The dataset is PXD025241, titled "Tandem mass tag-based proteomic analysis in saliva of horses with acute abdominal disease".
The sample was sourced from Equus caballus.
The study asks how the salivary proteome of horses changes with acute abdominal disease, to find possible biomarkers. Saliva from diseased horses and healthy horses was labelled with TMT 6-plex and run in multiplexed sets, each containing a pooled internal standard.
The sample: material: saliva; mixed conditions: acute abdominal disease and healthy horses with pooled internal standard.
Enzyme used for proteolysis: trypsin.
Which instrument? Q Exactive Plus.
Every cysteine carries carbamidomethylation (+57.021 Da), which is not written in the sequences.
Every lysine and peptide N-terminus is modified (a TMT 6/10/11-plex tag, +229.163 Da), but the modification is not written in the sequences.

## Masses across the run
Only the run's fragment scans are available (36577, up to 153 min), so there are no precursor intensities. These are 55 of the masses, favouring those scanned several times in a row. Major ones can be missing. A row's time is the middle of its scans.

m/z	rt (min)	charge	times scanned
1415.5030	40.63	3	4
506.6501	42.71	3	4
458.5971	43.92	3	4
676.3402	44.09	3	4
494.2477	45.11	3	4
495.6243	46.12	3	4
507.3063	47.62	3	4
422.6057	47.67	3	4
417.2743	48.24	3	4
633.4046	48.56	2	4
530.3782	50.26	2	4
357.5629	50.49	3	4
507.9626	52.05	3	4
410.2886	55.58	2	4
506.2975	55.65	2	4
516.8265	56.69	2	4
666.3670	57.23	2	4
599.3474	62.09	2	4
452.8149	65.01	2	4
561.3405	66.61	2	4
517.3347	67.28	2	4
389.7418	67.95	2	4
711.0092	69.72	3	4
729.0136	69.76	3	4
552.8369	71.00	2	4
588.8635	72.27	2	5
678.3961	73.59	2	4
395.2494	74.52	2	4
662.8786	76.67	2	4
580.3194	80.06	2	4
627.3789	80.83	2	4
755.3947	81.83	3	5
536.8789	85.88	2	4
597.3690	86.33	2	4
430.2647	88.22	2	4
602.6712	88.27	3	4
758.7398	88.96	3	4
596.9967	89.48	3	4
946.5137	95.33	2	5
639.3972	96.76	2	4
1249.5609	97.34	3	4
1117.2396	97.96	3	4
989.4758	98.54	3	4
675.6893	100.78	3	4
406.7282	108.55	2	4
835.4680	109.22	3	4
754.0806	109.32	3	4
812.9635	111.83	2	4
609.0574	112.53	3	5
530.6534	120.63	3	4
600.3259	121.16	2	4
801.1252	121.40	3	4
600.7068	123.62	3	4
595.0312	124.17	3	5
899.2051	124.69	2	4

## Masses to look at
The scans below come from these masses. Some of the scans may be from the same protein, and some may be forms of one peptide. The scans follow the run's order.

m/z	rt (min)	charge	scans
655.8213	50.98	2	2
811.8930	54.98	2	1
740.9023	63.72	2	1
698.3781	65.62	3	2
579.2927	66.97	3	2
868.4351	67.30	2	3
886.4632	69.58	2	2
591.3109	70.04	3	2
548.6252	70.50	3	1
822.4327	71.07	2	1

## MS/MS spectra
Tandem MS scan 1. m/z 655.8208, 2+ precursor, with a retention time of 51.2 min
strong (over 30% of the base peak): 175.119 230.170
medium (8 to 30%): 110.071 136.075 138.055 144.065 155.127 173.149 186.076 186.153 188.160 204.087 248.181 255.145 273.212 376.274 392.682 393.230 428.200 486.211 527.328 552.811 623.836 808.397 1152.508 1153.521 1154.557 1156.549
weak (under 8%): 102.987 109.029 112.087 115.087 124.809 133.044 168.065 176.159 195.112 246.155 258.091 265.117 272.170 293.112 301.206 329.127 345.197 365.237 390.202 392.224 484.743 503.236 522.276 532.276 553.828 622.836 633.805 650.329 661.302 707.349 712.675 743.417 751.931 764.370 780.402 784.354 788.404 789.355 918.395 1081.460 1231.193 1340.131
Leading candidate: YEQGTPCAR - 99%
Source protein: Cysteine-rich secretory protein 3 (CRISP3, O19010)
Interpreted peaks: [(175.119, "y1"), (246.155, "y2"), (503.236, "y4"), (661.302, "y6"), (789.355, "y7"), (918.395, "y8"), (393.230, "b1"), (522.276, "b2"), (650.329, "b3"), (707.349, "b4"), (808.397, "b5"), (486.211, "y4-NH3"), (365.237, "a1"), (780.402, "a5"), (112.087, "immonium R-NH3"), (136.075, "immonium Y"), (230.170, "tag ion")]

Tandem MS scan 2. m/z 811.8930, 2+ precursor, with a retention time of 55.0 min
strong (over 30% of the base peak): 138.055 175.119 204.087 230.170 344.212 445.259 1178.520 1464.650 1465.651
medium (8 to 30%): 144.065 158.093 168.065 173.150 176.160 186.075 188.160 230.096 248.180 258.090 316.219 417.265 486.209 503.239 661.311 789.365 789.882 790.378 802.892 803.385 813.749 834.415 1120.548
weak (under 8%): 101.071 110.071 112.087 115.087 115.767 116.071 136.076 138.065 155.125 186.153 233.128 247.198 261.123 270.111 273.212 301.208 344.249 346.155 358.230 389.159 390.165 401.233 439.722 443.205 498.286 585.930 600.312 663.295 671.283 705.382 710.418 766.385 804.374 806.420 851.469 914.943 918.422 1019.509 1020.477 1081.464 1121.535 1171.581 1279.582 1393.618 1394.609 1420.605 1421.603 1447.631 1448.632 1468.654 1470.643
Relative to scan 1, the neutral mass is about 312.14 Da heavier. Shared peaks include that scan's y1, y4, y6 and y7. Moved by the same mass: scan 1's b1 to 705.382 (b4 here), b2 to 834.415 (b5 here), b4 to 1019.509 (b7 here), b5 to 1120.548 (b8 here).
Leading candidate: NTPYEQGTPCAR - 99%
Source protein: Cysteine-rich secretory protein 3 (CRISP3, O19010)
Interpreted peaks: [(175.119, "y1"), (503.239, "y4"), (661.311, "y6"), (789.365, "y7"), (918.422, "y8"), (1081.464, "y9"), (1178.520, "y10"), (1279.582, "y11"), (344.212, "b1"), (445.259, "b2"), (705.382, "b4"), (834.415, "b5"), (1019.509, "b7"), (1120.548, "b8"), (158.093, "y1-NH3"), (389.159, "y3-NH3"), (486.209, "y4-NH3"), (316.219, "a1"), (417.265, "a2"), (806.420, "a5"), (802.892, "parent-H2O 2+"), (803.385, "parent-NH3 2+"), (390.165, "internal PYE"), (101.071, "immonium Q"), (112.087, "immonium R-NH3"), (136.076, "immonium Y"), (230.170, "tag ion")]

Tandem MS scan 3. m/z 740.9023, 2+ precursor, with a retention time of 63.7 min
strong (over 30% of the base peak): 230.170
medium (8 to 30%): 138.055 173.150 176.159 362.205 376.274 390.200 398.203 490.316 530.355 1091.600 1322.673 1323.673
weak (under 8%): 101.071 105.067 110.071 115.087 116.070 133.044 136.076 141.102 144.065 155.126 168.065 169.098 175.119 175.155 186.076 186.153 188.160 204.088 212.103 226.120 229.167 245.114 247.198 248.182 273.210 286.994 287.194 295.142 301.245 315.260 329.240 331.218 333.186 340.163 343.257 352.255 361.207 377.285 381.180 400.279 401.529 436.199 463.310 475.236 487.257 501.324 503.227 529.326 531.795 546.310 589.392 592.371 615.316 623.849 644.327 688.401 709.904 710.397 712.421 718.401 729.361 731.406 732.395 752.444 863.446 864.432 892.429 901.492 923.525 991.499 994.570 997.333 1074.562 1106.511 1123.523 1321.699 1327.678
Leading candidate: CPAGNYVNK - 99%
Source protein: Cysteine-rich secretory protein 3 (CRISP3, O19010)
Interpreted peaks: [(376.274, "y1"), (490.316, "y2"), (589.392, "y3"), (752.444, "y4"), (923.525, "y6"), (994.570, "y7"), (1091.600, "y8"), (546.310, "y8 2+"), (390.200, "b1"), (487.257, "b2"), (615.316, "b4"), (729.361, "b5"), (892.429, "b6"), (991.499, "b7"), (1074.562, "y8-NH3"), (362.205, "a1"), (864.432, "a6"), (732.395, "parent-NH3 2+"), (226.120, "internal PAG"), (340.163, "internal PAGN"), (503.227, "internal PAGNY"), (133.044, "immonium C(cam)"), (136.076, "immonium Y"), (230.170, "tag ion")]

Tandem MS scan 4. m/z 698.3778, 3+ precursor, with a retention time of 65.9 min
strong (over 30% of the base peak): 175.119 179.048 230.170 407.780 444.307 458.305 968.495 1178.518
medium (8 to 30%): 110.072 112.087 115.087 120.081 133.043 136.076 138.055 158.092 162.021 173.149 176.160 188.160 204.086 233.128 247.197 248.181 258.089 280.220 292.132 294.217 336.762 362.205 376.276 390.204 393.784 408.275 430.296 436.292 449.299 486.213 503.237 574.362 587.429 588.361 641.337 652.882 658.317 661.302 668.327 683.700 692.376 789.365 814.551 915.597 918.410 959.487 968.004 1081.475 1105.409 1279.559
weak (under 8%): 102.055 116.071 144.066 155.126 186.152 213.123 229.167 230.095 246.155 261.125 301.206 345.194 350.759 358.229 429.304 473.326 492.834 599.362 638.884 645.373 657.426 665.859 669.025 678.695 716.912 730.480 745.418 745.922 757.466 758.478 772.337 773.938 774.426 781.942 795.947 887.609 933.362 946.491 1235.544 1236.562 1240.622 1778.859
Compared with scan 2, the neutral mass is about 470.34 Da heavier. Shared peaks include scan 2's y1, y4, y6, y7, y8, y9, y10 and y11. Moved by the same mass: that scan's b1 to 814.551 (b3 here), b2 to 915.597 (b4 here).
Leading candidate: KINTPYEQGTPCAR - 99%
Source protein: Cysteine-rich secretory protein 3 (CRISP3, O19010)
Interpreted peaks: [(175.119, "y1"), (246.155, "y2"), (503.237, "y4"), (661.302, "y6"), (789.365, "y7"), (918.410, "y8"), (1081.475, "y9"), (1178.518, "y10"), (1279.559, "y11"), (587.429, "b1"), (294.217, "b1 2+"), (350.759, "b2 2+"), (814.551, "b3"), (407.780, "b3 2+"), (915.597, "b4"), (458.305, "b4 2+"), (588.361, "b6 2+"), (652.882, "b7 2+"), (716.912, "b8 2+"), (745.418, "b9 2+"), (795.947, "b10 2+"), (158.092, "y1-NH3"), (486.213, "y4-NH3"), (772.337, "y7-NH3"), (449.299, "b4-H2O 2+"), (887.609, "a4"), (692.376, "parent-H2O 3+"), (102.055, "immonium E"), (112.087, "immonium R-NH3"), (133.043, "immonium C(cam)"), (136.076, "immonium Y"), (230.170, "tag ion"), (745.922, "b9 2+ isotope")]

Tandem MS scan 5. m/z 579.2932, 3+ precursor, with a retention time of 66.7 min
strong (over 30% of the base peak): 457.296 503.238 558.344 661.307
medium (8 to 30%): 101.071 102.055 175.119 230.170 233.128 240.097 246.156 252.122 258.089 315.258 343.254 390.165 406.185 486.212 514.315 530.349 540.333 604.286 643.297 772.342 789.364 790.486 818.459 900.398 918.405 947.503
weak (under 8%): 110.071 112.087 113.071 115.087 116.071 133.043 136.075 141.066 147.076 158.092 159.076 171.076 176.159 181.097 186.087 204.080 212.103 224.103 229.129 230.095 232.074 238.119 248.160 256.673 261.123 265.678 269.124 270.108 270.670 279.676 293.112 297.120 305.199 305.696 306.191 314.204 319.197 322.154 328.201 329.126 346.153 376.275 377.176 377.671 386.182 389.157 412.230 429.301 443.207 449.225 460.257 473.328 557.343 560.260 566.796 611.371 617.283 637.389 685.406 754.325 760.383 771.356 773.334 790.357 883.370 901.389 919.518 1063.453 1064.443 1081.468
Relative to scan 2, the neutral mass is about 113.09 Da heavier. The peaks in common include scan 2's y1, y4, y6, y7, y8 and y9. Shifted by that mass: scan 2's b1 to 457.296 (b2 here), b2 to 558.344 (b3 here), b4 to 818.459 (b5 here), b5 to 947.503 (b6 here).
Leading candidate: INTPYEQGTPCAR - 99%
Source protein: Cysteine-rich secretory protein 3 (CRISP3, O19010)
Interpreted peaks: [(175.119, "y1"), (246.156, "y2"), (406.185, "y3"), (503.238, "y4"), (252.122, "y4 2+"), (604.286, "y5"), (661.307, "y6"), (789.364, "y7"), (918.405, "y8"), (1081.468, "y9"), (343.254, "b1"), (457.296, "b2"), (558.344, "b3"), (818.459, "b5"), (947.503, "b6"), (158.092, "y1-NH3"), (229.129, "y2-NH3"), (389.157, "y3-NH3"), (486.212, "y4-NH3"), (643.297, "y6-H2O"), (322.154, "y6-H2O 2+"), (771.356, "y7-H2O"), (772.342, "y7-NH3"), (386.182, "y7-H2O 2+"), (900.398, "y8-H2O"), (901.389, "y8-NH3"), (1063.453, "y9-H2O"), (1064.443, "y9-NH3"), (540.333, "b3-H2O"), (637.389, "b4-H2O"), (315.258, "a1"), (429.301, "a2"), (530.349, "a3"), (141.066, "internal GT-H2O"), (159.076, "internal GT"), (186.087, "internal QG"), (204.080, "internal CA-CO"), (230.095, "internal PC-CO"), (232.074, "internal CA"), (233.128, "internal PY-CO"), (258.089, "internal PC"), (261.123, "internal PY"), (293.112, "internal YE"), (329.126, "internal PCA"), (390.165, "internal PYE"), (101.071, "immonium Q"), (102.055, "immonium E"), (112.087, "immonium R-NH3"), (133.043, "immonium C(cam)"), (136.075, "immonium Y"), (230.170, "tag ion")]

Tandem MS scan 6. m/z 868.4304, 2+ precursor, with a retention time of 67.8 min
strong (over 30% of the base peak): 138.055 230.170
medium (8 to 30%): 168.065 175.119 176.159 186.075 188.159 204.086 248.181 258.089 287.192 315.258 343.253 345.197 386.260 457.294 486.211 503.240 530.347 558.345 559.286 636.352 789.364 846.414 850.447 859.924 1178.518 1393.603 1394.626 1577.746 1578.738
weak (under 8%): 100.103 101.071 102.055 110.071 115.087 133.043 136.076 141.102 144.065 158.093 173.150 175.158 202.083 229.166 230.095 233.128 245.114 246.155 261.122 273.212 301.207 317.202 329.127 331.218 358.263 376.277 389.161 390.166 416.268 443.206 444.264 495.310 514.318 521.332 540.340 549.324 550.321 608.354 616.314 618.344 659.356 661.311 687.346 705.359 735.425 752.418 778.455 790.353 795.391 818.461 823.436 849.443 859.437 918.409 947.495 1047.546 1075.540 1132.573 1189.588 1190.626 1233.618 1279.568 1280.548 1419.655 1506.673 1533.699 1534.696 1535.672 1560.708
The same neutral mass as scan 5, in a different charge state. Shared peaks include scan 5's b5, b6, y1, y2, y4, y6, y7 and y8.
Leading candidate: INTPYEQGTPCAR - 90%
Source protein: Cysteine-rich secretory protein 3 (CRISP3, O19010)
Interpreted peaks: [(175.119, "y1"), (246.155, "y2"), (503.240, "y4"), (661.311, "y6"), (789.364, "y7"), (918.409, "y8"), (1178.518, "y10"), (1279.568, "y11"), (1393.603, "y12"), (343.253, "b1"), (457.294, "b2"), (558.345, "b3"), (818.461, "b5"), (947.495, "b6"), (1132.573, "b8"), (1233.618, "b9"), (158.093, "y1-NH3"), (389.161, "y3-NH3"), (486.211, "y4-NH3"), (540.340, "b3-H2O"), (315.258, "a1"), (530.347, "a3"), (859.437, "parent-H2O 2+"), (859.924, "parent-NH3 2+"), (329.127, "internal PCA"), (390.166, "internal PYE"), (101.071, "immonium Q"), (102.055, "immonium E"), (133.043, "immonium C(cam)"), (136.076, "immonium Y"), (230.170, "tag ion")]

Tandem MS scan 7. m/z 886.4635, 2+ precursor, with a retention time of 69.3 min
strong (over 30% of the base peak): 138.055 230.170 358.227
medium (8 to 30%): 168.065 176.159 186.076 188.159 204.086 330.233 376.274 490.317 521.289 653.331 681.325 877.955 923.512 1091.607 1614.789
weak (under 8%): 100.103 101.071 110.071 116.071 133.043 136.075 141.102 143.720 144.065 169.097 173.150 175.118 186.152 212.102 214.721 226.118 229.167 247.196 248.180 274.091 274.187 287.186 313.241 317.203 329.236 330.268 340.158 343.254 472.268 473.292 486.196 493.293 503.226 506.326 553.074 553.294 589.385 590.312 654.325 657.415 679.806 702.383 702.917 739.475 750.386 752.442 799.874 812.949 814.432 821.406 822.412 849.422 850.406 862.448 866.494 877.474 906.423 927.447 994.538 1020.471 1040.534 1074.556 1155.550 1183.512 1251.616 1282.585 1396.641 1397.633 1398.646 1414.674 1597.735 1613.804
Compared with scan 3, this peptide measures about 291.12 Da heavier. Recurring here: scan 3's y1, y2, y3, y4, y6 and y8. Shifted by that mass: scan 3's b1 to 681.325 (b3 here), b4 to 906.423 (b6 here), b5 to 1020.471 (b7 here).
Leading candidate: QYCPAGNYVNK - 99%
Source protein: Cysteine-rich secretory protein 3 (CRISP3, O19010)
Interpreted peaks: [(376.274, "y1"), (490.317, "y2"), (589.385, "y3"), (752.442, "y4"), (866.494, "y5"), (923.512, "y6"), (994.538, "y7"), (1091.607, "y8"), (1251.616, "y9"), (1414.674, "y10"), (358.227, "b1"), (521.289, "b2"), (681.325, "b3"), (849.422, "b5"), (906.423, "b6"), (1020.471, "b7"), (1282.585, "b9"), (1396.641, "b10"), (473.292, "y2-NH3"), (330.233, "a1"), (493.293, "a2"), (653.331, "a3"), (877.474, "parent-H2O 2+"), (877.955, "parent-NH3 2+"), (226.118, "internal PAG"), (340.158, "internal PAGN"), (503.226, "internal PAGNY"), (101.071, "immonium Q"), (133.043, "immonium C(cam)"), (136.075, "immonium Y"), (230.170, "tag ion"), (1397.633, "b10 isotope"), (1398.646, "b10 2nd isotope")]

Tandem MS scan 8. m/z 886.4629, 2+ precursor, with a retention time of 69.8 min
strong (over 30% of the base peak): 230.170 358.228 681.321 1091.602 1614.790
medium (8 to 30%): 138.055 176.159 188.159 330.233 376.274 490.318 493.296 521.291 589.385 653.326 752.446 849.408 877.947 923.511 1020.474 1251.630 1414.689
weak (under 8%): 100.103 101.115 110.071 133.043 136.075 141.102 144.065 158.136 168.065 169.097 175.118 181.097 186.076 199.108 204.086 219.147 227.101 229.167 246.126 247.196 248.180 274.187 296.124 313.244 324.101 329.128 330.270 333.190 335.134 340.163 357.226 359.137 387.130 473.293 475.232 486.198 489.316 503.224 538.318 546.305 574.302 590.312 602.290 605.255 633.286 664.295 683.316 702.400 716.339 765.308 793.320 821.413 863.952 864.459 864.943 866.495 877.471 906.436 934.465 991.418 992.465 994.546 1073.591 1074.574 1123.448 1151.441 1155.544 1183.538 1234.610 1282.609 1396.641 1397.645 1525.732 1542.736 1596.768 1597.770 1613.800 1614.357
The same precursor as scan 7. Shared peaks include scan 7's y3, y4, y5, y6, y7, y8, y9 and y10.
Leading candidate: QYCPAGNYVNK - 99%
Source protein: Cysteine-rich secretory protein 3 (CRISP3, O19010)
Interpreted peaks: [(376.274, "y1"), (490.318, "y2"), (589.385, "y3"), (752.446, "y4"), (866.495, "y5"), (923.511, "y6"), (994.546, "y7"), (1091.602, "y8"), (546.305, "y8 2+"), (1251.630, "y9"), (1414.689, "y10"), (358.228, "b1"), (521.291, "b2"), (681.321, "b3"), (849.408, "b5"), (906.436, "b6"), (1020.474, "b7"), (1183.538, "b8"), (1282.609, "b9"), (1396.641, "b10"), (473.293, "y2-NH3"), (1074.574, "y8-NH3"), (1234.610, "y9-NH3"), (664.295, "b3-NH3"), (330.233, "a1"), (493.296, "a2"), (653.326, "a3"), (821.413, "a5"), (1155.544, "a8"), (877.947, "parent-NH3 2+"), (141.102, "internal PA-CO"), (169.097, "internal PA"), (324.101, "internal YC"), (329.128, "internal CPA"), (335.134, "internal GNY"), (340.163, "internal PAGN"), (503.224, "internal PAGNY"), (602.290, "internal PAGNYV"), (133.043, "immonium C(cam)"), (136.075, "immonium Y"), (230.170, "tag ion"), (1397.645, "b10 isotope")]

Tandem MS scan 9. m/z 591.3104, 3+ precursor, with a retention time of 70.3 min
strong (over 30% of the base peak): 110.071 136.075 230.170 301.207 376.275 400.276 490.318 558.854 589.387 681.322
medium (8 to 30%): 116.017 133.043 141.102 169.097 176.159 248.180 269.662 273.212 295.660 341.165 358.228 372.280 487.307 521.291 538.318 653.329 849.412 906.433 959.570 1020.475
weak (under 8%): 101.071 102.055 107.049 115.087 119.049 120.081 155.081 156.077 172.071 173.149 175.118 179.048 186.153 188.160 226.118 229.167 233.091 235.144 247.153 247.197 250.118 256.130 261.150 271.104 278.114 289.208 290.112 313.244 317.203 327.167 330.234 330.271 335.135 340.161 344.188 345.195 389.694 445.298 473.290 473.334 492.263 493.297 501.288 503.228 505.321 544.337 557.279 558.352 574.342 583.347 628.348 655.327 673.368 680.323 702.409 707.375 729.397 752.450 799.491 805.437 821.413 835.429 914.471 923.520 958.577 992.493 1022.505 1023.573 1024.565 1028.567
Same neutral mass as scan 8, in a different charge state and at about the same time. The peaks in common include that scan's b5, b6, b7, y1, y2, y3, y4 and y6.
Leading candidate: QYCPAGNYVNK - 99%
Source protein: Cysteine-rich secretory protein 3 (CRISP3, O19010)
Interpreted peaks: [(376.275, "y1"), (490.318, "y2"), (589.387, "y3"), (752.450, "y4"), (923.520, "y6"), (358.228, "b1"), (521.291, "b2"), (681.322, "b3"), (849.412, "b5"), (906.433, "b6"), (1020.475, "b7"), (473.290, "y2-NH3"), (330.234, "a1"), (493.297, "a2"), (653.329, "a3"), (821.413, "a5"), (226.118, "internal PAG"), (335.135, "internal GNY"), (340.161, "internal PAGN"), (503.228, "internal PAGNY"), (101.071, "immonium Q"), (133.043, "immonium C(cam)"), (136.075, "immonium Y"), (230.170, "tag ion")]

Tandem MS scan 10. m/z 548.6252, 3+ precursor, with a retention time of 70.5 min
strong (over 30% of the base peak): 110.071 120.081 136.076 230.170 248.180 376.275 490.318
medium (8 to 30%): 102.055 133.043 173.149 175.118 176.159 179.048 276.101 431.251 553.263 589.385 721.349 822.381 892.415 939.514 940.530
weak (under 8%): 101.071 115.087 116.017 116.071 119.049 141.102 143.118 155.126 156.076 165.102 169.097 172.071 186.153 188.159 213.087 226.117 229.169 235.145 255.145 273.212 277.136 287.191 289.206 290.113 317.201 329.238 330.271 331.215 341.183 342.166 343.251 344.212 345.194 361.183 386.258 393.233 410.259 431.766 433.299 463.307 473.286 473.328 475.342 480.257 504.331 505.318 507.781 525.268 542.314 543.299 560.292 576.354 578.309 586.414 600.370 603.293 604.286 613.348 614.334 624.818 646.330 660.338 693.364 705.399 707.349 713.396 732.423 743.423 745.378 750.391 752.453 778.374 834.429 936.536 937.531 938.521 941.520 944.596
Against scan 9, the neutral mass is about 128.06 Da lighter. Recurring here: scan 9's y1, y2, y3 and y4. Shifted by that mass: scan 9's b2 to 393.233 (b1 here), b3 to 553.263 (b2 here), b5 to 721.349 (b4 here), b6 to 778.374 (b5 here), b7 to 892.415 (b6 here).
Leading candidate: YCPAGNYVNK - 99%
Source protein: Cysteine-rich secretory protein 3 (CRISP3, O19010)
Interpreted peaks: [(376.275, "y1"), (490.318, "y2"), (589.385, "y3"), (752.453, "y4"), (393.233, "b1"), (553.263, "b2"), (721.349, "b4"), (778.374, "b5"), (892.415, "b6"), (473.286, "y2-NH3"), (525.268, "a2"), (226.117, "internal PAG"), (133.043, "immonium C(cam)"), (136.076, "immonium Y"), (230.170, "tag ion")]

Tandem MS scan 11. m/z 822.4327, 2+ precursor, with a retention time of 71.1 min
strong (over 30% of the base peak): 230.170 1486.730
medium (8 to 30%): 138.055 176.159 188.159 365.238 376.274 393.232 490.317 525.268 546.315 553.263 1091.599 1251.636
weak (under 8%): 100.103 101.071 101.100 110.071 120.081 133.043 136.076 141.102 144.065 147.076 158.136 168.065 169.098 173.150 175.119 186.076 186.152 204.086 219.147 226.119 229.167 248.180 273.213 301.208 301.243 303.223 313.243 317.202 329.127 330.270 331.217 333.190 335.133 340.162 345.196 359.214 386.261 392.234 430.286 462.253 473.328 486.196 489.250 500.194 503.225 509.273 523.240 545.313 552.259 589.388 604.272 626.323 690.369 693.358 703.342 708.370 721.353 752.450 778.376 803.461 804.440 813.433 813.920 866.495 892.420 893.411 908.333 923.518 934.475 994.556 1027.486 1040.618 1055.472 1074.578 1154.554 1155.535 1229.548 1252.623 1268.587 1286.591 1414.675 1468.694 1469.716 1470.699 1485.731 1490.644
The same neutral mass as scan 10, in a different charge state. The peaks in common include that scan's b2, b4, b5, b6, y1, y2, y3 and y4.
Leading candidate: YCPAGNYVNK - 99%
Source protein: Cysteine-rich secretory protein 3 (CRISP3, O19010)
Interpreted peaks: [(376.274, "y1"), (490.317, "y2"), (589.388, "y3"), (752.450, "y4"), (866.495, "y5"), (923.518, "y6"), (462.253, "y6 2+"), (994.556, "y7"), (1091.599, "y8"), (546.315, "y8 2+"), (1251.636, "y9"), (626.323, "y9 2+"), (393.232, "b1"), (553.263, "b2"), (721.353, "b4"), (778.376, "b5"), (892.420, "b6"), (1055.472, "b7"), (1154.554, "b8"), (1268.587, "b9"), (1074.578, "y8-NH3"), (703.342, "b4-H2O"), (365.238, "a1"), (525.268, "a2"), (693.358, "a4"), (1027.486, "a7"), (813.433, "parent-H2O 2+"), (813.920, "parent-NH3 2+"), (226.119, "internal PAG"), (329.127, "internal CPA"), (335.133, "internal GNY"), (340.162, "internal PAGN"), (503.225, "internal PAGNY"), (133.043, "immonium C(cam)"), (136.076, "immonium Y"), (230.170, "tag ion")]

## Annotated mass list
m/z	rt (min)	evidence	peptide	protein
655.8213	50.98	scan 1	YEQGTPCAR	CRISP3
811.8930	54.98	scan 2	NTPYEQGTPCAR	CRISP3
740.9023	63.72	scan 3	CPAGNYVNK	CRISP3
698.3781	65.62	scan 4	KINTPYEQGTPCAR	CRISP3
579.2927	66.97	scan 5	INTPYEQGTPCAR	CRISP3
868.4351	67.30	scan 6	INTPYEQGTPCAR	CRISP3
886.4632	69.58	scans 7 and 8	QYCPAGNYVNK	CRISP3
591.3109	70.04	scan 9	QYCPAGNYVNK	CRISP3
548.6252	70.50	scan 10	YCPAGNYVNK	CRISP3
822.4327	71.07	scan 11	YCPAGNYVNK	CRISP3

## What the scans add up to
- Scans 1, 2, 3, 4, 5, 6, 7, 8, 9, 10 and 11: 7 peptides of Cysteine-rich secretory protein 3 (CRISP3, O19010). These scans cover residues 170-193 of its 245 residues.